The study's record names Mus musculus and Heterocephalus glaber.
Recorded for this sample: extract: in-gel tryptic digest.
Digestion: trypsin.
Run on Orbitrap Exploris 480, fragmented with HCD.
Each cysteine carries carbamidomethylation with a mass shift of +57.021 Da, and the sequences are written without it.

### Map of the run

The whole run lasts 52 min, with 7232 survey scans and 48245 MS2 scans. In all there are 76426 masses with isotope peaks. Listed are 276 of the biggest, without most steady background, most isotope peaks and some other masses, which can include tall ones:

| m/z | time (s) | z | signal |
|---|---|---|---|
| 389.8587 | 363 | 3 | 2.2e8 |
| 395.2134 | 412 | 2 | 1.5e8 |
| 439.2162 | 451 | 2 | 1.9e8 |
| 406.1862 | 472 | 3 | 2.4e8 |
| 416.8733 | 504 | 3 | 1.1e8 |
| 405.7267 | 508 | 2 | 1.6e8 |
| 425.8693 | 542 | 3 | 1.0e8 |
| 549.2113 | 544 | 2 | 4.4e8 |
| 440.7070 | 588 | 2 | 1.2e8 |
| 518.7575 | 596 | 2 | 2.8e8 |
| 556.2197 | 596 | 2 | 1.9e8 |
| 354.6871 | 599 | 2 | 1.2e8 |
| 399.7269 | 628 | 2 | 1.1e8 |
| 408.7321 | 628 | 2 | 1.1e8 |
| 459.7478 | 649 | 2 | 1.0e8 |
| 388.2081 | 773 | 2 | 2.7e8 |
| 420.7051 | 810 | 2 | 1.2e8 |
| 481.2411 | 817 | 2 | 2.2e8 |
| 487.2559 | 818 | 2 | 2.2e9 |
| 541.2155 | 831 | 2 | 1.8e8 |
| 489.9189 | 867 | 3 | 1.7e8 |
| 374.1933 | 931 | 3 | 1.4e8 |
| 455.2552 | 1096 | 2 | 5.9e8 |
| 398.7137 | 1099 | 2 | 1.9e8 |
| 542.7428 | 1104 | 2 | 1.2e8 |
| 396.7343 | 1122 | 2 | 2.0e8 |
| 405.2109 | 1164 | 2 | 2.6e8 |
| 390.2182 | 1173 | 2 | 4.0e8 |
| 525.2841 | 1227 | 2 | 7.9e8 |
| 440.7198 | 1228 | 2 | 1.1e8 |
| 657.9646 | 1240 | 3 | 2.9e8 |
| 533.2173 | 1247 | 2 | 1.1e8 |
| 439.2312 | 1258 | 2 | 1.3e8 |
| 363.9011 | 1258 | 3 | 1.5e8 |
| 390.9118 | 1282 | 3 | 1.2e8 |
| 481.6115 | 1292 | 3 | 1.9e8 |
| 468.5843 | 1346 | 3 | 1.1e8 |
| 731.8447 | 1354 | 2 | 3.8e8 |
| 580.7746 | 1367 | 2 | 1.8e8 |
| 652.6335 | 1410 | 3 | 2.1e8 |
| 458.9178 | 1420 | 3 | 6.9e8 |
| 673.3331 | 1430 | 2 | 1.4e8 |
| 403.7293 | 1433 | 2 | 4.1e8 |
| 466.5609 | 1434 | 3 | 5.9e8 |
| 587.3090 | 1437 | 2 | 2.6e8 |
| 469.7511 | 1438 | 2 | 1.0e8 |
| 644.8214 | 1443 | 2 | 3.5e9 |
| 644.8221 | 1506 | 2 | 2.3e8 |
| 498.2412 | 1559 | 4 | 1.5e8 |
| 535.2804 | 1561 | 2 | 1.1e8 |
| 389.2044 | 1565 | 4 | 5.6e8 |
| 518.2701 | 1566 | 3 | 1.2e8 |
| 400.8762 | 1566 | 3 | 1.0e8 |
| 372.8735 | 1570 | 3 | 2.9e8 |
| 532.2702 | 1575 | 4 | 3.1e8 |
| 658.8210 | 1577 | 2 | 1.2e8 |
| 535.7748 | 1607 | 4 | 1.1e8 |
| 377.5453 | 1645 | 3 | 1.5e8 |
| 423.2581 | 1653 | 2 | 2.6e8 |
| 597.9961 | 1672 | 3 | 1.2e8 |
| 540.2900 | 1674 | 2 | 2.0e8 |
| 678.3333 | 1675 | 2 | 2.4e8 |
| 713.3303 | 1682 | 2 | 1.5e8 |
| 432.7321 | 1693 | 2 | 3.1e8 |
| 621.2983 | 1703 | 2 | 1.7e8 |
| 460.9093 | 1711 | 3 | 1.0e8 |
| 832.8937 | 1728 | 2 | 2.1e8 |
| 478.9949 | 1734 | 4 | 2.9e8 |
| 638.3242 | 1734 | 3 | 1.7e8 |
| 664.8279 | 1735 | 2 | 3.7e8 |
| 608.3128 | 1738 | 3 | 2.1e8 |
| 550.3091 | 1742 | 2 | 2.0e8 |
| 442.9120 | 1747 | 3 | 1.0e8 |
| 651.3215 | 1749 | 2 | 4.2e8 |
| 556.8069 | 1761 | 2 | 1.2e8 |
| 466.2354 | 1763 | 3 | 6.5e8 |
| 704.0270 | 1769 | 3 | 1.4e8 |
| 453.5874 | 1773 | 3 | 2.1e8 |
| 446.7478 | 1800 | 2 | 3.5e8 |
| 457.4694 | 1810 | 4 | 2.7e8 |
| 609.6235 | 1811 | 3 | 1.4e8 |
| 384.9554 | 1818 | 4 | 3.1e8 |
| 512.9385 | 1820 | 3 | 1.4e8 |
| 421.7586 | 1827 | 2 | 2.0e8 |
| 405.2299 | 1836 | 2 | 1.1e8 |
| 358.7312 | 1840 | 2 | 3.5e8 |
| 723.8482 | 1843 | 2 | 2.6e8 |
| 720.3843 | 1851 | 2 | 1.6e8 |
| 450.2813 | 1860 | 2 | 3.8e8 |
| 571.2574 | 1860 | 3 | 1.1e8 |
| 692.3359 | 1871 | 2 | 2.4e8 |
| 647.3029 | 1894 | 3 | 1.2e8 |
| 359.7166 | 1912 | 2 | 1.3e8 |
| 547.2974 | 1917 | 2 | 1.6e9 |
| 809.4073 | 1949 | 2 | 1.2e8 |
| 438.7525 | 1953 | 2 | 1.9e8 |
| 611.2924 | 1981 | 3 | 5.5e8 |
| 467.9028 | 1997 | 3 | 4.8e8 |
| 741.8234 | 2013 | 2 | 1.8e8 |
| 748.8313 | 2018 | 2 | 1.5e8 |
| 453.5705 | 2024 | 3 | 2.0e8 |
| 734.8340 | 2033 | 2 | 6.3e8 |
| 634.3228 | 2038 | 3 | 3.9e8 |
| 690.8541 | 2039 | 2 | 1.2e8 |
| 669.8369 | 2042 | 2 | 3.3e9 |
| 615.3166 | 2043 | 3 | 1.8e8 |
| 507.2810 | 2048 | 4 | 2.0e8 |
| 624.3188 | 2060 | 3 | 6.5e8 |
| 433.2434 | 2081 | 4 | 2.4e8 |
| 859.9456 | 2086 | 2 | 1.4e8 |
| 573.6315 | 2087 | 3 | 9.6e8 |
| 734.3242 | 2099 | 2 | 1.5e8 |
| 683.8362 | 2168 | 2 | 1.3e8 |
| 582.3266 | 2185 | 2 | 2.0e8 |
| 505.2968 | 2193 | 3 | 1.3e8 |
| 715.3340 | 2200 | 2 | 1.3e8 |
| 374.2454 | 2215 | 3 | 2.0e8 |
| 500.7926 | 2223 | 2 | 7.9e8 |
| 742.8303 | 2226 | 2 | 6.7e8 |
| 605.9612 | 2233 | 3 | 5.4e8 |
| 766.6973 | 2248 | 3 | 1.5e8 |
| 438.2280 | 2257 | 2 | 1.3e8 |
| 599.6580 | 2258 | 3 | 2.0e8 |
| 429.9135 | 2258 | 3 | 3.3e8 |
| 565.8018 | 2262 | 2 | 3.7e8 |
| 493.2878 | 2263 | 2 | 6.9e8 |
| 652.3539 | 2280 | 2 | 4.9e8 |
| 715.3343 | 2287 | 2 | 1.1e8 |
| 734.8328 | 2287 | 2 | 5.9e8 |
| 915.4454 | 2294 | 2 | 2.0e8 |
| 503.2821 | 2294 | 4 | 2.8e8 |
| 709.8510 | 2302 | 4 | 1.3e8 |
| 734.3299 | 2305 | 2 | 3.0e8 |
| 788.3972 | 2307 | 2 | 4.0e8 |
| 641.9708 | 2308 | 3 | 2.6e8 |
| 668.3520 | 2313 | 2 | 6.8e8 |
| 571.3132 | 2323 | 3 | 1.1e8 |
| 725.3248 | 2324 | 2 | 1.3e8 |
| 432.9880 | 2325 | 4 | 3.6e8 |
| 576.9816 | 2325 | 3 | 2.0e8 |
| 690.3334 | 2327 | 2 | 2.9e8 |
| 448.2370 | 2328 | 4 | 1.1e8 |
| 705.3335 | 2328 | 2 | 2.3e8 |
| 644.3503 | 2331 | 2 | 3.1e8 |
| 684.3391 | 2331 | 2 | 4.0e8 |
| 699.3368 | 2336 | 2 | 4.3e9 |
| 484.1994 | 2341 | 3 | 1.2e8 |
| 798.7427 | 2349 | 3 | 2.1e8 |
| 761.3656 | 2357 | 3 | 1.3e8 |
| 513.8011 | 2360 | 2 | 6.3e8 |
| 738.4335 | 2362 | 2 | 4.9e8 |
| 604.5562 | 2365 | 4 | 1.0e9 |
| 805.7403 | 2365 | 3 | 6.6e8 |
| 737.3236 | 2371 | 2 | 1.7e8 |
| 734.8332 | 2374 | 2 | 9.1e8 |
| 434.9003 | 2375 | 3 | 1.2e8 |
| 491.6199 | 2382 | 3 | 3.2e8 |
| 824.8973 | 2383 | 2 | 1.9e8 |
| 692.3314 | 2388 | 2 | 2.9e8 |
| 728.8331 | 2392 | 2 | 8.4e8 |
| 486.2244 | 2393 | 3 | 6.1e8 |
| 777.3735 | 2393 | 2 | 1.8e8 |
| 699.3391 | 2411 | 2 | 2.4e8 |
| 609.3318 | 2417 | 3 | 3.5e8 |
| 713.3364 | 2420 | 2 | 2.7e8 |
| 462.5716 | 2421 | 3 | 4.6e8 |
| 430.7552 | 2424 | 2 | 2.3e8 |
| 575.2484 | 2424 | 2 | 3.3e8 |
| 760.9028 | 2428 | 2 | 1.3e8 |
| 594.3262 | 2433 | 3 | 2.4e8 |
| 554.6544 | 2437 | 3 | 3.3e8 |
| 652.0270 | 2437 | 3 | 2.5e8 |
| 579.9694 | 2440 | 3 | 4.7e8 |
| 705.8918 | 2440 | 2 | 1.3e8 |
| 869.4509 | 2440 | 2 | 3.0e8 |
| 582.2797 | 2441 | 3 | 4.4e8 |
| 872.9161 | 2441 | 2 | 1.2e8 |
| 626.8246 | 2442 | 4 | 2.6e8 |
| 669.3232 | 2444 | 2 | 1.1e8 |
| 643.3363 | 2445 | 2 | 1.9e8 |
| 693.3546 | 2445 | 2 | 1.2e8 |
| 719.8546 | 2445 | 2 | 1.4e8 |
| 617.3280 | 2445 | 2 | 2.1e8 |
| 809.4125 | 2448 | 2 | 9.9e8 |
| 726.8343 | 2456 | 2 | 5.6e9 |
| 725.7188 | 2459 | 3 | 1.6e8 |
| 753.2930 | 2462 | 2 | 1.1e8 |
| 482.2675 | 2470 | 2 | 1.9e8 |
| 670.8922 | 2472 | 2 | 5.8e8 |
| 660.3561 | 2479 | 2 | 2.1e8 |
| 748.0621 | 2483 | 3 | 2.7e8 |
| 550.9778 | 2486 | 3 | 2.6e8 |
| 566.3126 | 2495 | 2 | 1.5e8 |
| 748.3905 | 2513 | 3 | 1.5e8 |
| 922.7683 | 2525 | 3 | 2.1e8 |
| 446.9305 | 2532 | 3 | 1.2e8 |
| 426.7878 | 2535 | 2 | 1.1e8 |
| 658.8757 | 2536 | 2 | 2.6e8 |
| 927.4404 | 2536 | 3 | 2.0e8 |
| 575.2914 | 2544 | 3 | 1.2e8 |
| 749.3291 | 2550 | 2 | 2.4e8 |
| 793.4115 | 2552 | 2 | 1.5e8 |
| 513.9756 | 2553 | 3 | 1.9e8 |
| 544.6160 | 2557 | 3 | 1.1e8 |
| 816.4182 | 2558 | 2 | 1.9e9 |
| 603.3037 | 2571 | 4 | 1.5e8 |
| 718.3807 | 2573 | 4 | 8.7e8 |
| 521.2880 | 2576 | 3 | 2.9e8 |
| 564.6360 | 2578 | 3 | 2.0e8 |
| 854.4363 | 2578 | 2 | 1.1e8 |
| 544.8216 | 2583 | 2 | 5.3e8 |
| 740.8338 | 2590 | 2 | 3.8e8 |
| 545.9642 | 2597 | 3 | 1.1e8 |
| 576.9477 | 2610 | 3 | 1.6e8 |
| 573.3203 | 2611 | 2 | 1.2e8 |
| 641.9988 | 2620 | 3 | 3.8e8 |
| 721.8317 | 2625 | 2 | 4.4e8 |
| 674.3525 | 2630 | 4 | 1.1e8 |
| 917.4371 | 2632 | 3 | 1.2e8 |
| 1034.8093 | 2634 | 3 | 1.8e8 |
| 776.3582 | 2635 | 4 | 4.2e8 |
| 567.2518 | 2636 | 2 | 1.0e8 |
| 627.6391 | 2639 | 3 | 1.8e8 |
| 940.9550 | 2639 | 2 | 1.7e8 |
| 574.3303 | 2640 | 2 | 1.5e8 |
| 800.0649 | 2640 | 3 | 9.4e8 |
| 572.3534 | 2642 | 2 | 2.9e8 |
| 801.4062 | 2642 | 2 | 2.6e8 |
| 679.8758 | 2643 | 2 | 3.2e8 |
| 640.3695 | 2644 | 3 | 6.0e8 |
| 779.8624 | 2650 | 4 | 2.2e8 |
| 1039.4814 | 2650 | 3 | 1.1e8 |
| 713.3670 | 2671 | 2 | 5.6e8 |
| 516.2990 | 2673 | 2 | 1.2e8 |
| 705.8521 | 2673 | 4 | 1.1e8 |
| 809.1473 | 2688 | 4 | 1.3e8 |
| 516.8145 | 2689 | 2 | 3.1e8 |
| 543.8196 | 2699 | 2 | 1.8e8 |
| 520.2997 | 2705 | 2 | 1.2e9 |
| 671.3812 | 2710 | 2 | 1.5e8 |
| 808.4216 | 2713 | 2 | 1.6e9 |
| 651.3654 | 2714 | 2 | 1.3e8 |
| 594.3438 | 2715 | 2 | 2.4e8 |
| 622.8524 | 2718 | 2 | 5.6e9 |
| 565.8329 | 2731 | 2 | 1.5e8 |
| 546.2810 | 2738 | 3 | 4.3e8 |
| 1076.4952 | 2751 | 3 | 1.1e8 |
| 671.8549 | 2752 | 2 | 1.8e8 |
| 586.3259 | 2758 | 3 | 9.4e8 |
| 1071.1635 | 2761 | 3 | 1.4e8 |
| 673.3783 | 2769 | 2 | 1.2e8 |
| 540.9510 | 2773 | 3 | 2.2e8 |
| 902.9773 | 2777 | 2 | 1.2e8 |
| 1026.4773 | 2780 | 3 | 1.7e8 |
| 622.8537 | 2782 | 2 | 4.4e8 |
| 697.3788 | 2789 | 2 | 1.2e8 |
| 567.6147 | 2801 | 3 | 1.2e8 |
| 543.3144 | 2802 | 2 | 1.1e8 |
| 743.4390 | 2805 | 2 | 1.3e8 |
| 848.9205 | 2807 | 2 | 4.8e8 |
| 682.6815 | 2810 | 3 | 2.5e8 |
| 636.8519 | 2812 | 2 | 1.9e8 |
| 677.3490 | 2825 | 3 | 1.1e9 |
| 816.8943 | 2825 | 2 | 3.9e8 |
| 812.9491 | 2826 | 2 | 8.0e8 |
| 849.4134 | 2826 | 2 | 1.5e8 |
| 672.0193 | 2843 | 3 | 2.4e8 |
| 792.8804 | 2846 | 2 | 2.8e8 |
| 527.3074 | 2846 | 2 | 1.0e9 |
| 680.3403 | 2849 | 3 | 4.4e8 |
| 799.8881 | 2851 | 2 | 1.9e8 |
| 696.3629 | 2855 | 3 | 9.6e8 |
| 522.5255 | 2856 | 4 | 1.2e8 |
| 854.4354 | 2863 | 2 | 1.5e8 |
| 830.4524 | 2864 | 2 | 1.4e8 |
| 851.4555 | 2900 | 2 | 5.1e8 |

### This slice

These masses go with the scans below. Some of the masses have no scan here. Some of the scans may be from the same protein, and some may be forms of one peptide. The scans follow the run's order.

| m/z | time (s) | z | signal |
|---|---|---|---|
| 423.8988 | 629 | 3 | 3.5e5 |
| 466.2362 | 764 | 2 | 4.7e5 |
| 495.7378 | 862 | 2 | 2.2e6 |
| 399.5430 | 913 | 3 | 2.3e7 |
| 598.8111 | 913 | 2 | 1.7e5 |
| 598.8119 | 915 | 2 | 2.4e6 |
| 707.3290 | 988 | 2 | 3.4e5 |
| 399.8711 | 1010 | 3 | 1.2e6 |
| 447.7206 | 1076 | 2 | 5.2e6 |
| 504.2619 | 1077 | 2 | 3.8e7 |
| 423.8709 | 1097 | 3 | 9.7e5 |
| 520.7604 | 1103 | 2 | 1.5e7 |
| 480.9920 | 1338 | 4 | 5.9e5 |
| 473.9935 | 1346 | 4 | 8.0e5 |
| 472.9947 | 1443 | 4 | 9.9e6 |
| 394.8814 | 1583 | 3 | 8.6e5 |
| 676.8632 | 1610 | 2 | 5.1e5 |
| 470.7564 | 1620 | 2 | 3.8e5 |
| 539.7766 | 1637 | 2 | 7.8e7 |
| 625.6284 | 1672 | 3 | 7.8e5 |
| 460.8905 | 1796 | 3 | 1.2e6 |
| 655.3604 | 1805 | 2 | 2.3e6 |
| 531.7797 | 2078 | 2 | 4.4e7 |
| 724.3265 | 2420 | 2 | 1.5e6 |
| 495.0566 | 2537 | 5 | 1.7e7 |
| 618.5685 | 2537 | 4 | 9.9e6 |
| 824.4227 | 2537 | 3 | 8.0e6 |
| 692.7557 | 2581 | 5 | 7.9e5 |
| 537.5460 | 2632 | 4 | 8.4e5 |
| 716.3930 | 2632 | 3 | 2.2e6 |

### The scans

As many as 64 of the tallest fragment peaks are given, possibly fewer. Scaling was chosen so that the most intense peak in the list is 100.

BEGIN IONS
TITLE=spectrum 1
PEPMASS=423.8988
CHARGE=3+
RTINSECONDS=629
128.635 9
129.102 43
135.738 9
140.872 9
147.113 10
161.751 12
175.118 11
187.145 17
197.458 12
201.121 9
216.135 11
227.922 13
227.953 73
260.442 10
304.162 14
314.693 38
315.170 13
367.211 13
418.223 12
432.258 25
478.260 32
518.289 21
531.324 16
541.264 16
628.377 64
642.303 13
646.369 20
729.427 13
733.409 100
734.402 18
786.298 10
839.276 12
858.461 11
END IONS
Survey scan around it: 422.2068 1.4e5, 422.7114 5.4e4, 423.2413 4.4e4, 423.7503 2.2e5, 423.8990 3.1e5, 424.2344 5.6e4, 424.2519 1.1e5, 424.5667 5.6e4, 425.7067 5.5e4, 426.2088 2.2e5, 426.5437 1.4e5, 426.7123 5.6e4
Fragment matches:
  175.12 y1 +R
  304.16 y2 +E
  432.26 y3 +K
  531.32 y4 +V
  628.38 y5 +P
  314.69 y5 2+
  729.43 y6 +T
  858.46 y7 +E
  478.26 y8 2+ +P
  315.17 b3 +KAD
  541.26 b5 +PE
  642.30 b6 +T
  418.22 parent-NH3 3+
Match: KADPETPVKER, probability 0.99

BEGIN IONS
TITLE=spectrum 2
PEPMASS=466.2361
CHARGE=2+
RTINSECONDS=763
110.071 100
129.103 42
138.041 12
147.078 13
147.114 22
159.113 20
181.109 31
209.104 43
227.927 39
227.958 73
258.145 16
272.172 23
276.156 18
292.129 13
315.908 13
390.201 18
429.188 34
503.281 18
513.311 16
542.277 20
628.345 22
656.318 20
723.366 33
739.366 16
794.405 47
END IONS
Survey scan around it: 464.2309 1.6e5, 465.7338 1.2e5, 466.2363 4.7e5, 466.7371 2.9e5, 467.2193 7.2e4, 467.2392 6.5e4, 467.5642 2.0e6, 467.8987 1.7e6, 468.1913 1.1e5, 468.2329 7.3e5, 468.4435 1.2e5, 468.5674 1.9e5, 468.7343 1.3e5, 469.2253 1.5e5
Fragment matches:
  147.11 y1 +K
  276.16 y2 +E
  390.20 y3 +N
  503.28 y4 +L
  723.37 y6 +GY
  794.41 y7 +A
  209.10 b2 +HA
  429.19 b4 +GY
  542.28 b5 +L
  656.32 b6 +N
  129.10 y1-H2O
  258.15 y2-H2O
  181.11 a2
  292.13 int. AGY
  110.07 imm(H)
Match: HAGYLNEK, probability 0.99

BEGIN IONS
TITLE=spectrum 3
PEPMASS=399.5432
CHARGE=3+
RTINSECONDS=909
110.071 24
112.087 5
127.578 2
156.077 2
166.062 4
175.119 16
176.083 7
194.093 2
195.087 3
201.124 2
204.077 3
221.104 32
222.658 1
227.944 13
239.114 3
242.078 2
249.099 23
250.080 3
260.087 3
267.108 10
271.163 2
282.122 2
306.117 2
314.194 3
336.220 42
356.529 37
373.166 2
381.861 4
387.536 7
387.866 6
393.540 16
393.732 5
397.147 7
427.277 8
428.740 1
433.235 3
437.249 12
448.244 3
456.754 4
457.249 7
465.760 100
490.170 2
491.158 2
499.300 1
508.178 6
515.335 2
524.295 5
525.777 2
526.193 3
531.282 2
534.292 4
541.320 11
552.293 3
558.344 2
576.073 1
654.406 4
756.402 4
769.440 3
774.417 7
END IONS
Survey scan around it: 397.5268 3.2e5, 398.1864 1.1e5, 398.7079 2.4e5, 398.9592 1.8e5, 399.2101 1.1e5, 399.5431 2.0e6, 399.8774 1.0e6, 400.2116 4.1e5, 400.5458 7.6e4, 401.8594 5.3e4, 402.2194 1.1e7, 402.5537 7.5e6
Fragment matches:
  175.12 y1 +R
  222.66 y3 2+ +LR
  558.34 y4 +N
  336.22 y5 2+ +L
  393.73 y6 2+ +D
  437.25 y7 2+ +S
  465.76 y8 2+ +G
  534.29 y9 2+ +H
  356.53 y9 3+
  267.11 b2 +EH
  526.19 b5 +GSD
  314.19 y2-NH3
  427.28 y3-NH3
  541.32 y4-NH3
  271.16 y4-NH3 2+
  654.41 y5-NH3
  769.44 y6-NH3
  428.74 y7-NH3 2+
  456.75 y8-H2O 2+
  457.25 y8-NH3 2+
  525.78 y9-NH3 2+
  249.10 b2-H2O
  306.12 b3-H2O
  508.18 b5-H2O
  239.11 a2
  393.54 parent-H2O 3+
  195.09 int. HG
  242.08 int. GSD-H2O
  260.09 int. GSD
  282.12 int. HGS
  397.15 int. HGSD
  110.07 imm(H)
  112.09 imm(R-NH3)
Match: EHGSDLNLRR, probability 0.99

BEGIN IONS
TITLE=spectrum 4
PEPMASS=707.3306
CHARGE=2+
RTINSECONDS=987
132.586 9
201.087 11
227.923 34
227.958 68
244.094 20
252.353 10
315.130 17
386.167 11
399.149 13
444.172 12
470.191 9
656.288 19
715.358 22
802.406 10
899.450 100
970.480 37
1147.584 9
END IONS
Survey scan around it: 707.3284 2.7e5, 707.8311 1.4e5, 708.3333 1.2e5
Fragment matches:
  715.36 y7
  802.41 y8 +S
  899.45 y9 +P
  970.48 y10 +A
  201.09 b2 +AE
  444.17 b5 +DGA
  244.09 int. DGA
  315.13 int. DGAA
Match: AEDGAAPSPSGETPK, probability 0.90

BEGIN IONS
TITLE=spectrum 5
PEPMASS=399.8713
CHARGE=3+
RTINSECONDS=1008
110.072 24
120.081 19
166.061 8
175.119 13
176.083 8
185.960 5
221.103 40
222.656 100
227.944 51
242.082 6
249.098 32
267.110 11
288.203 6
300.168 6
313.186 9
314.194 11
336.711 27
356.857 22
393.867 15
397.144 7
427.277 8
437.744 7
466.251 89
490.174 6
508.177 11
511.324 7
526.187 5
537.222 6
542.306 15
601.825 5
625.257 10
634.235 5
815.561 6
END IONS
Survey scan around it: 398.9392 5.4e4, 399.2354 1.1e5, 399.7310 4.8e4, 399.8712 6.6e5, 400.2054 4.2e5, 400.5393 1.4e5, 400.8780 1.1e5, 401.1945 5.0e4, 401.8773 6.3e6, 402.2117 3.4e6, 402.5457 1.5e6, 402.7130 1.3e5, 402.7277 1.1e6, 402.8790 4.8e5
Against scan 3, the neutral mass is about 0.98 Da heavier. The peaks in common include scan 3's b2, b5, y1 and y3 2+. Shifted by that mass, divided by the ion's charge: scan 3's y5 2+ to 336.71, y7 2+ to 437.74, y8 2+ to 466.25, y9 3+ to 356.86.
Fragment matches:
  175.12 y1 +R
  222.66 y3 2+ +LR
  336.71 y5 2+ +LN(+0.98)
  437.74 y7 2+ +SD
  466.25 y8 2+ +G
  356.86 y9 3+ +H
  267.11 b2 +EH
  526.19 b5 +GSD
  314.19 y2-NH3
  427.28 y3-NH3
  542.31 y4-NH3
  249.10 b2-H2O
  508.18 b5-H2O
  393.87 parent-H2O 3+
  397.14 int. HGSD
  110.07 imm(H)
Match: EHGSDLN(+0.98)LRR, probability 0.99

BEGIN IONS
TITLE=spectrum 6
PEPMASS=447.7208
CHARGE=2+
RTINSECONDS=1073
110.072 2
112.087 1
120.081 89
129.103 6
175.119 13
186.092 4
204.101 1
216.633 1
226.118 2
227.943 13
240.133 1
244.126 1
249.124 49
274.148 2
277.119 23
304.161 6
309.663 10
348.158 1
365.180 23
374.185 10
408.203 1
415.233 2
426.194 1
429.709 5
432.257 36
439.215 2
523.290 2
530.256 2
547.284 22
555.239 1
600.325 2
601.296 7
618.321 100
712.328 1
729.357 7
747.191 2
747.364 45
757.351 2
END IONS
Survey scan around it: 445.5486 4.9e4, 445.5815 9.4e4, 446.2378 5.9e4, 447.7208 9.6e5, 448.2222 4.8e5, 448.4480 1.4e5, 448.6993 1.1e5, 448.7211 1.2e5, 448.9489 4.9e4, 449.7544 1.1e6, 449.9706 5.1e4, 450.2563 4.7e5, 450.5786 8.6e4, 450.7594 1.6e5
Fragment matches:
  175.12 y1 +R
  304.16 y2 +E
  432.26 y3 +K
  547.28 y4 +D
  274.15 y4 2+
  618.32 y5 +A
  309.66 y5 2+
  747.36 y6 +E
  374.19 y6 2+
  277.12 b2 +FE
  348.16 b3 +A
  415.23 y3-NH3
  530.26 y4-NH3
  601.30 y5-NH3
  729.36 y6-H2O
  365.18 y6-H2O 2+
  249.12 a2
  112.09 imm(R-NH3)
  120.08 imm(F)
Match: FEADKER, probability 0.99

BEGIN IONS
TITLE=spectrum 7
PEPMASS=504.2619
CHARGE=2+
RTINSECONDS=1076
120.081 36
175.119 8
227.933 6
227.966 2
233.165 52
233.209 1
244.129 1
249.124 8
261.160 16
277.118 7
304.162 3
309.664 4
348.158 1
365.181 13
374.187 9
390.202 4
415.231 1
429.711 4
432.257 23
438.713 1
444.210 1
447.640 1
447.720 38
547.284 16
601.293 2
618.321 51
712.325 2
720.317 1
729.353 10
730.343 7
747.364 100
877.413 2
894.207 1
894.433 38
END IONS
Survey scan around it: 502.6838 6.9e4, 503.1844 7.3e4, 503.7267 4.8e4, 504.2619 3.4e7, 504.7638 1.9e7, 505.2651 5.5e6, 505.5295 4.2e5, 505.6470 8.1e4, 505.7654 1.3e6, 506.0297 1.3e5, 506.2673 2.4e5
Compared with scan 6, this peptide measures about 113.08 Da heavier. The two peak together, so the shorter may have broken off the longer in the ion source. The peaks in common include that scan's y1, y2, y3, y4, y5, y5 2+, y6 and y6 2+. Shifted by that mass: scan 6's b2 to 390.20 (b3 here).
Fragment matches:
  175.12 y1 +R
  304.16 y2 +E
  432.26 y3 +K
  547.28 y4 +D
  618.32 y5 +A
  309.66 y5 2+
  747.36 y6 +E
  374.19 y6 2+
  894.43 y7 +F
  447.72 y7 2+
  261.16 b2 +LF
  390.20 b3 +E
  415.23 y3-NH3
  601.29 y5-NH3
  729.35 y6-H2O
  730.34 y6-NH3
  365.18 y6-H2O 2+
  877.41 y7-NH3
  438.71 y7-H2O 2+
  233.17 a2
  244.13 int. DK
  249.12 int. FE-CO
  277.12 int. FE
  348.16 int. FEA
  444.21 int. EADK
  120.08 imm(F)
Match: LFEADKER, probability 0.99

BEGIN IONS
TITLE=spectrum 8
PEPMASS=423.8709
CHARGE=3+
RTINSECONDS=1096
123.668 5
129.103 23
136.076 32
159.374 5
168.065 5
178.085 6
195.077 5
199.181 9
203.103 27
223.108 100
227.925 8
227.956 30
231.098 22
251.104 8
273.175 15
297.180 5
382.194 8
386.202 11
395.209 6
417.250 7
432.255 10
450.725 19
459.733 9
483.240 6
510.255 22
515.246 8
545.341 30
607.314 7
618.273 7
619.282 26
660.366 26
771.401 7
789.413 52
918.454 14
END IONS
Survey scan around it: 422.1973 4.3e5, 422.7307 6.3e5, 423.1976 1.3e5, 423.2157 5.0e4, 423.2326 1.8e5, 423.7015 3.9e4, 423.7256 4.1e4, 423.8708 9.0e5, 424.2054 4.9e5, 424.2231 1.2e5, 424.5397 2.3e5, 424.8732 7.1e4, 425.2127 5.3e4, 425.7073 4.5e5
Fragment matches:
  432.26 y3 +REK
  545.34 y4 +L
  273.18 y4 2+
  660.37 y5 +D
  789.41 y6 +E
  395.21 y6 2+
  918.45 y7 +E
  459.73 y7 2+
  510.26 y8 2+ +T
  251.10 b2 +SY
  129.10 y1-H2O
  771.40 y6-H2O
  386.20 y6-H2O 2+
  450.73 y7-H2O 2+
  223.11 a2
  203.10 int. TE-CO
  231.10 int. TE
  136.08 imm(Y)
Match: SYTEEDLREK, probability 0.99

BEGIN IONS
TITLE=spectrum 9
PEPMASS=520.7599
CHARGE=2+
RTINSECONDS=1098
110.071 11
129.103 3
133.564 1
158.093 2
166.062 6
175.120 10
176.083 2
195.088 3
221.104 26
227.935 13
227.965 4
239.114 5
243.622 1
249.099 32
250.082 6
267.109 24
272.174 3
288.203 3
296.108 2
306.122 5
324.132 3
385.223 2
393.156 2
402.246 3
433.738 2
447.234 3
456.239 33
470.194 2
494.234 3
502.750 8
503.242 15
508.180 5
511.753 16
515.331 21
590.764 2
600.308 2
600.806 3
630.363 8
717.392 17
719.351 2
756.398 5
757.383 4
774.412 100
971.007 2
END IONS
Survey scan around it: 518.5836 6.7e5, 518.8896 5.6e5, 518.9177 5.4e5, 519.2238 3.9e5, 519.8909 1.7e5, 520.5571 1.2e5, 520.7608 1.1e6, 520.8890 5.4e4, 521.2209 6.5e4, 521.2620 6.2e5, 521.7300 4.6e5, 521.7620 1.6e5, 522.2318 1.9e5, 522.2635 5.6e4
Relative to scan 3, the neutral mass is about 156.10 Da lighter. Shared peaks include that scan's b2 and y1. Shifted by that mass, divided by the ion's charge: that scan's y4 to 402.25 (y3 here), y9 2+ to 456.24 (y8 2+ here).
Fragment matches:
  175.12 y1 +R
  288.20 y2 +L
  402.25 y3 +N
  515.33 y4 +L
  630.36 y5 +D
  717.39 y6 +S
  774.41 y7 +G
  456.24 y8 2+ +H
  267.11 b2 +EH
  324.13 b3 +G
  158.09 y1-NH3
  385.22 y3-NH3
  756.40 y7-H2O
  757.38 y7-NH3
  447.23 y8-H2O 2+
  249.10 b2-H2O
  306.12 b3-H2O
  393.16 b4-H2O
  508.18 b5-H2O
  239.11 a2
  511.75 parent-H2O 2+
  195.09 int. HG
  110.07 imm(H)
Match: EHGSDLNLR, probability 0.99

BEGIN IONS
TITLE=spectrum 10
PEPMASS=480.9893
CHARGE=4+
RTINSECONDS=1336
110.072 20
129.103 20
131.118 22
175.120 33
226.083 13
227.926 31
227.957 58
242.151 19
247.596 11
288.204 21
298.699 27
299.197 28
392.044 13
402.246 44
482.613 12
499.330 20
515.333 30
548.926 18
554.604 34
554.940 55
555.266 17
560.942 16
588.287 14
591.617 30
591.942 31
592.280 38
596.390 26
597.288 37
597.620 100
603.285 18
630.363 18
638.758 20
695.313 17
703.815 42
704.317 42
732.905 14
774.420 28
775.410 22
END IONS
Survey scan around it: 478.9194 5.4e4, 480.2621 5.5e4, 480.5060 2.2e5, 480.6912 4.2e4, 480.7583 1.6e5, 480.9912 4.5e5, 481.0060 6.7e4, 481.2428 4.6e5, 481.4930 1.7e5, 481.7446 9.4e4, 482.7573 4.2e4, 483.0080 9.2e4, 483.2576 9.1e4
Against scan 9, the neutral mass is about 880.42 Da heavier. The peaks in common include scan 9's y1, y2, y3, y4, y5 and y7.
Fragment matches:
  175.12 y1 +R
  288.20 y2 +L
  402.25 y3 +N
  515.33 y4 +L
  630.36 y5 +D
  774.42 y7 +GS
  603.29 y14 3+
  242.15 b2 +LQ
  588.29 b4 +QW(+31.99)
  703.82 b11 2+
  695.31 b11-NH3 2+
  110.07 imm(H)
  704.32 b11 2+ iso1
Match: LQQW(+31.99)HREHGSDLNLR, probability 0.80; other, probability 0.20

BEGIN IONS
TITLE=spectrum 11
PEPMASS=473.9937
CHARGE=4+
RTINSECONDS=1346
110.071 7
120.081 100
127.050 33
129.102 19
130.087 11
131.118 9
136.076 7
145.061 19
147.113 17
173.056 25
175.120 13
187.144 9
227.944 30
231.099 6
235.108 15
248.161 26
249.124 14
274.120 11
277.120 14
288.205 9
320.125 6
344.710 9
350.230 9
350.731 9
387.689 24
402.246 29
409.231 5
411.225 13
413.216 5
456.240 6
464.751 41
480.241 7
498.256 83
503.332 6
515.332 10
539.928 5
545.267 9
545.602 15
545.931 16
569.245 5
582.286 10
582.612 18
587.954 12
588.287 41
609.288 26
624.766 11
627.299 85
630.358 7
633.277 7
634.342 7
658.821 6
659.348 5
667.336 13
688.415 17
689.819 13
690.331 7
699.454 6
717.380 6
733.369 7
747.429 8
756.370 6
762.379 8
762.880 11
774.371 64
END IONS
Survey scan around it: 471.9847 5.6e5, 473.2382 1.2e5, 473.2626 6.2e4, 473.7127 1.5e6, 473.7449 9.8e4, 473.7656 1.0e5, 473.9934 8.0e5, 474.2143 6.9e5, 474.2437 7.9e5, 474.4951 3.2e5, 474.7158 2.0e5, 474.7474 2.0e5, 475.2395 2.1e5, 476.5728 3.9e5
Fragment matches:
  175.12 y1 +R
  288.21 y2 +L
  402.25 y3 +N
  515.33 y4 +L
  630.36 y5 +D
  456.24 y8 2+ +HGS
  667.34 y11 2+ +HRE
  762.38 y12 2+ +W(+3.99)
  689.82 b11 2+
  658.82 y11-NH3 2+
  110.07 imm(H)
  762.88 y12 2+ iso1
Match: LQQW(+3.99)HREHGSDLNLR, probability 0.40; other, probability 0.60

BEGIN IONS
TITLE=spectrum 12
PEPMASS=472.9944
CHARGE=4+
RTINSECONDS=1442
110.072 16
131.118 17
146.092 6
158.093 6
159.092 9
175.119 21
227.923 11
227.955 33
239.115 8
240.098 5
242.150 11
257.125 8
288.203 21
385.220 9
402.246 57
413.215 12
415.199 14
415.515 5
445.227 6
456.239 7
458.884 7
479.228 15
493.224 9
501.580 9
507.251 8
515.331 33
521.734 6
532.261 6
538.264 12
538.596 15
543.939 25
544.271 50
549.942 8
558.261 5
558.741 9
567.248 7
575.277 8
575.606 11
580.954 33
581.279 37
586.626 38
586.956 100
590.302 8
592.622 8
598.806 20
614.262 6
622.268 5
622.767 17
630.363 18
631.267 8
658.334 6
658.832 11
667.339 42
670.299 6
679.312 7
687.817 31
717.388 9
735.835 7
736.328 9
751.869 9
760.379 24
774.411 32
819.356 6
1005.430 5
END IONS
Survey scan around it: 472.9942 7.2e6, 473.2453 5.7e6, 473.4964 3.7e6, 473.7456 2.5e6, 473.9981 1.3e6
Relative to scan 9, this peptide measures about 848.44 Da heavier. Recurring here: scan 9's y1, y2, y3, y4, y5, y6, y7 and y8 2+.
Fragment matches:
  175.12 y1 +R
  288.20 y2 +L
  402.25 y3 +N
  515.33 y4 +L
  630.36 y5 +D
  717.39 y6 +S
  774.41 y7 +G
  456.24 y8 2+ +H
  598.81 y10 2+ +RE
  667.34 y11 2+ +H
  445.23 y11 3+
  760.38 y12 2+ +W
  507.25 y12 3+
  549.94 y13 3+ +Q
  592.62 y14 3+ +Q
  242.15 b2 +LQ
  687.82 b11 2+
  458.88 b11 3+
  158.09 y1-NH3
  385.22 y3-NH3
  590.30 y10-NH3 2+
  658.33 y11-H2O 2+
  658.83 y11-NH3 2+
  751.87 y12-NH3 2+
  679.31 b11-NH3 2+
  257.13 int. QQ
  110.07 imm(H)
  159.09 imm(W)
Match: LQQWHREHGSDLNLR, probability 0.99

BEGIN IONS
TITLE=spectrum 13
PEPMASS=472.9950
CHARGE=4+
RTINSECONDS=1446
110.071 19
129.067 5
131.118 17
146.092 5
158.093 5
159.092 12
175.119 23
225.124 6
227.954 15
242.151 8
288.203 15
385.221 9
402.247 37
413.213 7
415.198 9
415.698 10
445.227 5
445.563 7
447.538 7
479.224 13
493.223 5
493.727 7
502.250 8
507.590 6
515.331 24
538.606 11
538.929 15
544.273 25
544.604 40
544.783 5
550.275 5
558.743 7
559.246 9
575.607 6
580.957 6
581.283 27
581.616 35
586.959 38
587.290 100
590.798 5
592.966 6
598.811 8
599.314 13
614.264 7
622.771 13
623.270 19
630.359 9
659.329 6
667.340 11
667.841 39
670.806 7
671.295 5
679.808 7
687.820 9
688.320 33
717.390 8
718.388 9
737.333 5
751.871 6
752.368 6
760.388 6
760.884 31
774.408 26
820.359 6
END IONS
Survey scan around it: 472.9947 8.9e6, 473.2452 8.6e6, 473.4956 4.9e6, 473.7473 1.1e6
Same precursor as scan 12 and at about the same time. Recurring here: scan 12's y4, y5, y6, y7, y10 2+, y11 2+, y11 3+ and y12 2+.
Fragment matches:
  175.12 y1 +R
  288.20 y2 +L
  402.25 y3 +N
  515.33 y4 +L
  630.36 y5 +D
  717.39 y6 +S
  774.41 y7 +G
  598.81 y10 2+ +REH
  667.34 y11 2+ +H
  445.23 y11 3+
  760.39 y12 2+ +W
  242.15 b2 +LQ
  687.82 b11 2+
  158.09 y1-NH3
  385.22 y3-NH3
  751.87 y12-NH3 2+
  225.12 b2-NH3
  110.07 imm(H)
  159.09 imm(W)
  445.56 y11 3+ iso1
  752.37 y12-NH3 2+ iso1
Match: LQQWHREHGSDLNLR, probability 0.99

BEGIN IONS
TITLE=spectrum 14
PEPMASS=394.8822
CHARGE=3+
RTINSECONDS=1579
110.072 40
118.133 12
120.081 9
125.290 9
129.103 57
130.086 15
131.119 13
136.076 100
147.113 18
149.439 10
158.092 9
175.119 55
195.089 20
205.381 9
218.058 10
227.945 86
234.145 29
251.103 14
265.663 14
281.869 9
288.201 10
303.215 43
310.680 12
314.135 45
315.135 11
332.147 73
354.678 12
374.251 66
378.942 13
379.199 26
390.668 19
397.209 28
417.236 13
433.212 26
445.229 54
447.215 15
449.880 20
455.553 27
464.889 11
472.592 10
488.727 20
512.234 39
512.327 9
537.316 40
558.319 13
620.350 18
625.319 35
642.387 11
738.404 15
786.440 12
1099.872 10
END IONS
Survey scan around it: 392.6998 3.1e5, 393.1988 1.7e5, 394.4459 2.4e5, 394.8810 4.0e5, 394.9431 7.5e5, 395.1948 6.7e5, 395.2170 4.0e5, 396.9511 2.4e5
Fragment matches:
  147.11 y1 +K
  234.15 y2 +S
  397.21 y3 +Y
  512.23 y4 +D
  625.32 y5 +L
  738.40 y6 +L
  195.09 b2 +HG
  332.15 b3 +H
  445.23 b4 +I
  558.32 b5 +L
  129.10 y1-H2O
  130.09 y1-NH3
  379.20 y3-H2O
  314.14 b3-H2O
  417.24 a4
  251.10 int. YS
  110.07 imm(H)
  136.08 imm(Y)
Match: HGHILLDYSK, probability 0.99

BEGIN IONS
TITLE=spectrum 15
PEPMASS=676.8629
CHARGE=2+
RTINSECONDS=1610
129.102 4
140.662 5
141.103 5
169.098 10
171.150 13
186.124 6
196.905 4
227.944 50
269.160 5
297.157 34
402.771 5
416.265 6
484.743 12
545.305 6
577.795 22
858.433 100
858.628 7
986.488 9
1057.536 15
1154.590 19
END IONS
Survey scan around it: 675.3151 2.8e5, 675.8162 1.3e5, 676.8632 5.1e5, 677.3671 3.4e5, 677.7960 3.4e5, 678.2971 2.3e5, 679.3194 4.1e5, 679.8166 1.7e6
Fragment matches:
  416.27 y4
  545.31 y5 +E
  858.43 y8 +PSE
  986.49 y9 +Q
  1057.54 y10 +A
  1154.59 y11 +P
  577.80 y11 2+
  484.74 y9-H2O 2+
  171.15 a2
  141.10 int. PA-CO
  169.10 int. PA
  297.16 int. PAQ
Match: VVPAQPSEEGLAR, probability 0.99

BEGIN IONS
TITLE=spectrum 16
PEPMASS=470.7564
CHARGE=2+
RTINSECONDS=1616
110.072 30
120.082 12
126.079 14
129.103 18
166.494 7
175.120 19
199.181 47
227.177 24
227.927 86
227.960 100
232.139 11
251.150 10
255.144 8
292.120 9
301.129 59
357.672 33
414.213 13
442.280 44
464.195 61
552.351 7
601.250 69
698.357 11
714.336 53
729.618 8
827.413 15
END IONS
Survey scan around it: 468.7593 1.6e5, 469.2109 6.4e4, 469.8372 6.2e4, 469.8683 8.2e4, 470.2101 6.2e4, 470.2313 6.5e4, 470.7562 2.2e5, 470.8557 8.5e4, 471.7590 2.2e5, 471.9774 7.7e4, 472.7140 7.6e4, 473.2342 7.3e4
Fragment matches:
  175.12 y1 +R
  601.25 y4 +EHC
  301.13 y4 2+
  714.34 y5 +L
  357.67 y5 2+
  827.41 y6 +L
  414.21 y6 2+
  227.18 b2 +IL
  292.12 y4-H2O 2+
  199.18 a2
  110.07 imm(H)
Match: ILLEHCR, probability 0.40; LLLEHCR, probability 0.40; ILLHECR, probability 0.05

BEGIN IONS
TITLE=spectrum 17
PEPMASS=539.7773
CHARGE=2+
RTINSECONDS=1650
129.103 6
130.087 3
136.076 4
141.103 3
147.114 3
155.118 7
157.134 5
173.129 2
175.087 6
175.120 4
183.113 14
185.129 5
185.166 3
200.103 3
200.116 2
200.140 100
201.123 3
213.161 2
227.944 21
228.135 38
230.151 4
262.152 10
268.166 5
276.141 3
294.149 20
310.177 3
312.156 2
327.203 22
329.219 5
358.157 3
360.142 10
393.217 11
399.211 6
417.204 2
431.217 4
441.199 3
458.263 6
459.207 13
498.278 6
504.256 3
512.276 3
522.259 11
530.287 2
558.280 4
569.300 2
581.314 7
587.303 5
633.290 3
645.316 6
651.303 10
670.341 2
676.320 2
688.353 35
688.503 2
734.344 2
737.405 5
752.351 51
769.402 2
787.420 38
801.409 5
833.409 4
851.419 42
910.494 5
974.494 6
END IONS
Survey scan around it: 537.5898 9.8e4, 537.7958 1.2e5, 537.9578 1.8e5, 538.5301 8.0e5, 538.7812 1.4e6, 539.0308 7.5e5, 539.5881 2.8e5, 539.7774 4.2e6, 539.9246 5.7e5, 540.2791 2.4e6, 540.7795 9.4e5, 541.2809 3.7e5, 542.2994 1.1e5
Fragment matches:
  147.11 y1 +K
  294.15 y2 +M(+15.99)
  393.22 y3 +V
  522.26 y4 +E
  651.30 y5 +E
  752.35 y6 +T
  851.42 y7 +V
  228.14 b2 +NL
  327.20 b3 +V
  129.10 y1-H2O
  130.09 y1-NH3
  230.15 y2-CH4SO
  329.22 y3-CH4SO
  458.26 y4-CH4SO
  587.30 y5-CH4SO
  633.29 y5-H2O
  688.35 y6-CH4SO
  734.34 y6-H2O
  787.42 y7-CH4SO
  833.41 y7-H2O
  417.20 y7-H2O 2+
  310.18 b3-NH3
  200.14 a2
  173.13 int. VT-CO
  183.11 int. VT-H2O
  185.17 int. LV-CO
  201.12 int. VT
  213.16 int. LV
  360.14 int. TEE
  459.21 int. VTEE
Match: NLVTEEVM(+15.99)K, probability 0.99

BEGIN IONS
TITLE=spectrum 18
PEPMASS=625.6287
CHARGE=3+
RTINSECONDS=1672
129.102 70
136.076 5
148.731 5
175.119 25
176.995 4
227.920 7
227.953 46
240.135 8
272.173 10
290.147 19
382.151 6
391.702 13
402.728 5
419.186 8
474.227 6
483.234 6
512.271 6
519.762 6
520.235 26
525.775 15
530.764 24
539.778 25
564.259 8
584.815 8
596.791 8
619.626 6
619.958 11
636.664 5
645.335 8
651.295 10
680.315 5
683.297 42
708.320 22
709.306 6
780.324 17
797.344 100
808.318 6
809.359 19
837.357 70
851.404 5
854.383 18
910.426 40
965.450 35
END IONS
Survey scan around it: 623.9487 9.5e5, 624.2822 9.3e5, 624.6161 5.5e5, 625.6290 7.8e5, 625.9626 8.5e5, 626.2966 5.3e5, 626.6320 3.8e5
Fragment matches:
  175.12 y1 +R
  290.15 y2 +D
  419.19 y3 +E
  520.24 y4 +T
  683.30 y5 +Y
  797.34 y6 +N
  910.43 y7 +I
  519.76 y8 2+ +K
  564.26 b4
  651.30 b5 +S
  708.32 b6 +G
  837.36 b7 +E
  965.45 b8 +K
  483.23 b8 2+
  539.78 b9 2+ +I
  596.79 b10 2+ +N
  780.32 y6-NH3
  474.23 b8-H2O 2+
  530.76 b9-H2O 2+
  680.32 a6
  809.36 a7
  619.63 parent-H2O 3+
  619.96 parent-NH3 3+
  136.08 imm(Y)
Match: ERMFSGEKINYTEDR, probability 0.99

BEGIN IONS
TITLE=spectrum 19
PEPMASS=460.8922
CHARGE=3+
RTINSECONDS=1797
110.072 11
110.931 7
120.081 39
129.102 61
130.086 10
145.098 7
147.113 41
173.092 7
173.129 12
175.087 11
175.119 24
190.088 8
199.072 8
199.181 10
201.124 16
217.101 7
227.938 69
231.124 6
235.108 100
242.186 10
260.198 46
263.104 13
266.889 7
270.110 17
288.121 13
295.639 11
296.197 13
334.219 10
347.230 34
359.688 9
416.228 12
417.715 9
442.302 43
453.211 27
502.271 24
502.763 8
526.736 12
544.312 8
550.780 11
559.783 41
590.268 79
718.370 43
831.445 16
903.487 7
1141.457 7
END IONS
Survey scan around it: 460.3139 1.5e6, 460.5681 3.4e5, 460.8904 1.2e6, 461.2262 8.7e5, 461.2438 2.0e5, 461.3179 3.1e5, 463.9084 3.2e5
Fragment matches:
  175.12 y1 +R
  453.21 y3 +YD
  590.27 y4 +H
  295.64 y4 2+
  718.37 y5 +K
  359.69 y5 2+
  831.45 y6 +L
  416.23 y6 2+
  502.27 y8 2+ +TA
  559.78 y9 2+ +D
  263.10 b2 +DF
  550.78 y9-H2O 2+
  235.11 a2
  145.10 int. TA-CO
  173.09 int. TA
  242.19 int. LK
  270.11 int. DTA-H2O
  288.12 int. DTA
  110.07 imm(H)
  120.08 imm(F)
Match: DFDTALKHYDR, probability 0.99

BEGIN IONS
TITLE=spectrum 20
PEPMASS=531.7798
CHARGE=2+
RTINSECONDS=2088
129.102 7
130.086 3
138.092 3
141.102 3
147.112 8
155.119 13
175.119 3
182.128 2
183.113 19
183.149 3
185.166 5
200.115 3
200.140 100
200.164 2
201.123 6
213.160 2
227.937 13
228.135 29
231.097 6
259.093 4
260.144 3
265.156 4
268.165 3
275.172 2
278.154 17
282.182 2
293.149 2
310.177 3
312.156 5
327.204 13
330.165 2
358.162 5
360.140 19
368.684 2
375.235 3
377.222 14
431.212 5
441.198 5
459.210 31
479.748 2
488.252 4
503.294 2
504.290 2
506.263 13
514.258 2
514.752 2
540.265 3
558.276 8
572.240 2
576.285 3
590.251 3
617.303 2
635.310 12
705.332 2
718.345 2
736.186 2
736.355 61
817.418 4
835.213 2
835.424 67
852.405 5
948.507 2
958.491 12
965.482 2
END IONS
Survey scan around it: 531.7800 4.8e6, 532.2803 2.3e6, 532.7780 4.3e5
Against scan 17, this peptide measures about 15.99 Da lighter. Shared peaks include scan 17's b2, b3 and y1. Shifted by that mass: that scan's y2 to 278.15, y3 to 377.22, y4 to 506.26, y5 to 635.31, y6 to 736.36.
Fragment matches:
  147.11 y1 +K
  278.15 y2 +M
  377.22 y3 +V
  506.26 y4 +E
  635.31 y5 +E
  736.36 y6 +T
  368.68 y6 2+
  835.42 y7 +V
  948.51 y8 +L
  228.14 b2 +NL
  327.20 b3 +V
  129.10 y1-H2O
  130.09 y1-NH3
  260.14 y2-H2O
  488.25 y4-H2O
  617.30 y5-H2O
  718.35 y6-H2O
  817.42 y7-H2O
  310.18 b3-NH3
  540.27 b5-NH3
  200.14 a2
  183.11 int. VT-H2O
  185.17 int. LV-CO
  201.12 int. VT
  213.16 int. LV
  231.10 int. TE
  259.09 int. EE
  312.16 int. VTE-H2O
  330.17 int. VTE
  358.16 int. EEV
  360.14 int. TEE
  459.21 int. VTEE
Match: NLVTEEVMK, probability 0.99

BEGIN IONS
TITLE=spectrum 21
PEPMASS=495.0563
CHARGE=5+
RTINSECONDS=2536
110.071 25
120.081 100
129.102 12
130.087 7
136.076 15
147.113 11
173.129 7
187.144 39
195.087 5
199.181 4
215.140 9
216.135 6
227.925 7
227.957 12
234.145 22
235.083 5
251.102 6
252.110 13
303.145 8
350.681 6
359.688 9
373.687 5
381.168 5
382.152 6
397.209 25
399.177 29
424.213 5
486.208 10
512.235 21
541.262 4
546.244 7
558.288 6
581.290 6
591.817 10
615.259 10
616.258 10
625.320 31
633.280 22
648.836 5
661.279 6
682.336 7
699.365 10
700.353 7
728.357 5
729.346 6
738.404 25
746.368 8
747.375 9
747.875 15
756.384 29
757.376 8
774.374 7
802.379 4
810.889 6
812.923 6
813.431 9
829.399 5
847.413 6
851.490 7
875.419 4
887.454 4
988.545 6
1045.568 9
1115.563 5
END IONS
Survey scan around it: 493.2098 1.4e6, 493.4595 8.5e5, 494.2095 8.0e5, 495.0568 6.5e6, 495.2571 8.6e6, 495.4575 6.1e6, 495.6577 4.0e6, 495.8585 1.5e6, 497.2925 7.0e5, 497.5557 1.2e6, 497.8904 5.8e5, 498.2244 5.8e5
Against scan 14, the neutral mass is about 1288.62 Da heavier. Recurring here: that scan's y1, y2, y3, y4, y5 and y6.
Fragment matches:
  147.11 y1 +K
  234.15 y2 +S
  397.21 y3 +Y
  512.24 y4 +D
  625.32 y5 +L
  738.40 y6 +L
  851.49 y7 +I
  988.55 y8 +H
  1045.57 y9 +G
  591.82 y10 2+ +H
  648.84 y11 2+ +N
  699.37 y12 2+ +T
  756.38 y13 2+ +N
  812.92 y14 2+ +L
  399.18 b3 +FNH
  546.24 b4 +F
  633.28 b5 +S
  746.37 b6 +L
  373.69 b6 2+
  847.41 b7 +T
  424.21 b7 2+
  810.89 b14 2+
  129.10 y1-H2O
  130.09 y1-NH3
  216.14 y2-H2O
  747.38 y13-H2O 2+
  747.88 y13-NH3 2+
  381.17 b3-H2O
  382.15 b3-NH3
  616.26 b5-NH3
  728.36 b6-H2O
  729.35 b6-NH3
  829.40 b7-H2O
  802.38 b14-NH3 2+
  187.14 int. LT-CO
  195.09 int. HG
  215.14 int. LT
  251.10 int. YS
  252.11 int. NH
  486.21 int. NHFS
  110.07 imm(H)
  120.08 imm(F)
  136.08 imm(Y)
  813.43 y14 2+ iso1
Match: FNHFSLTLNTNHGHILLDYSK, probability 0.99

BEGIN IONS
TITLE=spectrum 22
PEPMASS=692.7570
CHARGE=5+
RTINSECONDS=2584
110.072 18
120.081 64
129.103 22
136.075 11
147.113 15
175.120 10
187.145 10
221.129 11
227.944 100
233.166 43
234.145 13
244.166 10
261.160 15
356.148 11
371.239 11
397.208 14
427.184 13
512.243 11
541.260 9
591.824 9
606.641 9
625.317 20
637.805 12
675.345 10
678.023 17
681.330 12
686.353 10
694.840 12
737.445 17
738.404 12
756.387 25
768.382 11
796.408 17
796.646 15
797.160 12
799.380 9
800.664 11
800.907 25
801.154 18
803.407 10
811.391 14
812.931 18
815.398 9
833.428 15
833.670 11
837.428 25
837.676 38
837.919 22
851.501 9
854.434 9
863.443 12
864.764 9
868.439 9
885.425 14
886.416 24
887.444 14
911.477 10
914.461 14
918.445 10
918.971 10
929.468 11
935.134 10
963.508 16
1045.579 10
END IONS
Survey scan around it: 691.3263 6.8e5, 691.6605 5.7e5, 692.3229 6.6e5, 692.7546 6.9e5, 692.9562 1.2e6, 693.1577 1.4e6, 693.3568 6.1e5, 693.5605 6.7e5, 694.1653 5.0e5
Relative to scan 21, this peptide measures about 988.50 Da heavier. Shared peaks include scan 21's y4, y5, y6, y7, y9, y10 2+, y13 2+ and y14 2+. Moved by the same mass, divided by the ion's charge: scan 21's b7 2+ to 918.45 (b15 2+ here).
Fragment matches:
  147.11 y1 +K
  234.15 y2 +S
  397.21 y3 +Y
  512.24 y4 +D
  625.32 y5 +L
  738.40 y6 +L
  851.50 y7 +I
  1045.58 y9 +GH
  591.82 y10 2+ +H
  756.39 y13 2+ +NTN
  812.93 y14 2+ +L
  863.44 y15 2+ +T
  963.51 y17 2+ +SL
  261.16 b2 +LF
  811.39 b13 2+
  541.26 b13 3+
  918.45 b15 2+ +LT
  129.10 y1-H2O
  854.43 y15-H2O 2+
  911.48 y16-NH3 2+
  686.35 b6-H2O
  815.40 b7-H2O
  233.17 a2
  110.07 imm(H)
  120.08 imm(F)
  136.08 imm(Y)
Match: LFEADKERFNHFSLTLNTNHGHILLDYSK, probability 0.99

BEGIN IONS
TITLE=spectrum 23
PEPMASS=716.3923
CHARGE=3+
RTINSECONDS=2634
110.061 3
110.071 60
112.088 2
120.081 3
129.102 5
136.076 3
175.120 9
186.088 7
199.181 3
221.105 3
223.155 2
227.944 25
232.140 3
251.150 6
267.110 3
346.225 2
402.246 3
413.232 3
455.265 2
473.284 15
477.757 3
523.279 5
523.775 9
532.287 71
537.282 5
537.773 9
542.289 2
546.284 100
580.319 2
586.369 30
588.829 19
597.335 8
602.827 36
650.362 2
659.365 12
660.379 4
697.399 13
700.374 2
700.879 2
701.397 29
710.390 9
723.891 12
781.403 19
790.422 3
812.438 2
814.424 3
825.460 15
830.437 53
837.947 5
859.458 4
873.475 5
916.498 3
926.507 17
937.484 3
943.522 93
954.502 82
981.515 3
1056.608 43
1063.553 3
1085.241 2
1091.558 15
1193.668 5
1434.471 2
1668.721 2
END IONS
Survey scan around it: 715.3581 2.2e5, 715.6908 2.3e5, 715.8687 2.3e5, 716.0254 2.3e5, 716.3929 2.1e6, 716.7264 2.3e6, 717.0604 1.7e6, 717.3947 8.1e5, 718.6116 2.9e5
Fragment matches:
  175.12 y1 +R
  402.25 y3 +QV
  473.28 y4 +A
  586.37 y5 +I
  701.40 y6 +D
  830.44 y7 +E
  943.52 y8 +L
  1056.61 y9 +L
  1193.67 y10 +H
  597.34 y10 2+
  186.09 b2 +GQ
  697.40 b6
  825.46 b7 +Q
  413.23 b7 2+
  954.50 b8 +E
  477.76 b8 2+
  1091.56 b9 +H
  546.28 b9 2+
  602.83 b10 2+ +L
  659.37 b11 2+ +L
  723.89 b12 2+ +E
  781.40 b13 2+ +D
  837.95 b14 2+ +I
  937.48 b16 2+ +AQ
  812.44 y7-H2O
  926.51 y8-NH3
  588.83 y10-NH3 2+
  916.50 y15-NH3 2+
  537.28 b9-H2O 2+
  537.77 b9-NH3 2+
  650.36 b11-H2O 2+
  710.39 parent-H2O 3+
  223.16 int. HL-CO
  251.15 int. HL
  267.11 int. EH
  110.07 imm(H)
  112.09 imm(R-NH3)
Match: GQLRLEQEHLLEDIAQVR, probability 0.99

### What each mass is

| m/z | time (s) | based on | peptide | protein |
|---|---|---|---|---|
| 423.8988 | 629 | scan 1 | KADPETPVKER | RNA-binding protein 45 (A0AAX6PRJ1) |
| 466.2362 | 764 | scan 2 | HAGYLNEK | Sparcl1 |
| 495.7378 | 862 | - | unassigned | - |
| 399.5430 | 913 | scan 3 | EHGSDLNLRR | Gpi |
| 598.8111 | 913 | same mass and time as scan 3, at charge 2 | EHGSDLNLRR | Gpi |
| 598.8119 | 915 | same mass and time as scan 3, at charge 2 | EHGSDLNLRR | Gpi |
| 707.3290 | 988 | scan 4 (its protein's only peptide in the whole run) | AEDGAAPSPSGETPK | Marcks (rests on one peptide) |
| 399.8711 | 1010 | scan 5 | EHGSDLN(+0.98)LRR | Gpi |
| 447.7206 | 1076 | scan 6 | FEADKER | Gpi |
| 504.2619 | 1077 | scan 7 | LFEADKER | Gpi |
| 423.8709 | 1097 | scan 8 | SYTEEDLREK | RNA-binding protein 45 (A0AAX6PRJ1) |
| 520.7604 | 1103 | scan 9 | EHGSDLNLR | Gpi |
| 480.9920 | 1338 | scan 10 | LQQW(+31.99)HREHGSDLNLR (uncertain) | Gpi, if the peptide is right |
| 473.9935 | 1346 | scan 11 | LQQW(+3.99)HREHGSDLNLR (only a guess) | Gpi, if the peptide is right |
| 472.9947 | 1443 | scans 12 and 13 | LQQWHREHGSDLNLR | Gpi |
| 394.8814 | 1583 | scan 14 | HGHILLDYSK | Gpi |
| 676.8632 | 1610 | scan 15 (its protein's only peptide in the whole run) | VVPAQPSEEGLAR | Eif4b (rests on one peptide) |
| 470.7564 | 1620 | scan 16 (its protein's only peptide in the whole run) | ILLEHCR (only a guess) | Dock1 (or a close relative), if the peptide is right (rests on one peptide) |
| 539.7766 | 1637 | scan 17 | NLVTEEVM(+15.99)K | Gpi |
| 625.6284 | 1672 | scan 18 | ERMFSGEKINYTEDR | Gpi |
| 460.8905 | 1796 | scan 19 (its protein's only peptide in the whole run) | DFDTALKHYDR | Stip1 (rests on one peptide) |
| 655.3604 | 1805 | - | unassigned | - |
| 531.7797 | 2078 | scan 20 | NLVTEEVMK | Gpi |
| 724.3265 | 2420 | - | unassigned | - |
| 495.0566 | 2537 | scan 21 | FNHFSLTLNTNHGHILLDYSK | Gpi |
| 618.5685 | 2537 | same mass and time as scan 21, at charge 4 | FNHFSLTLNTNHGHILLDYSK | Gpi |
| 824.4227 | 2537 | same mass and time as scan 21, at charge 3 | FNHFSLTLNTNHGHILLDYSK | Gpi |
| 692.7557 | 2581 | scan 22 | LFEADKERFNHFSLTLNTNHGHILLDYSK | Gpi |
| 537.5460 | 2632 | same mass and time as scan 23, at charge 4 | GQLRLEQEHLLEDIAQVR | Nefh |
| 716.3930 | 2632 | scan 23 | GQLRLEQEHLLEDIAQVR | Nefh |

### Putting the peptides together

- Scans 1 and 8: 2 peptides of RNA-binding protein 45 (LOC101701312, A0AAX6PRJ1, Heterocephalus glaber). These scans cover residues 132-141 and 386-396 of its 479 residues.
- Scans 3, 5, 6, 7, 9, 12, 13, 14, 17, 18, 20, 21 and 22: 10 peptides of Glucose-6-phosphate isomerase (Gpi, A0AAX6RH59, Heterocephalus glaber). These scans cover residues 13-66 and 82-96 of its 584 residues. Scans 10 and 11 may belong here too.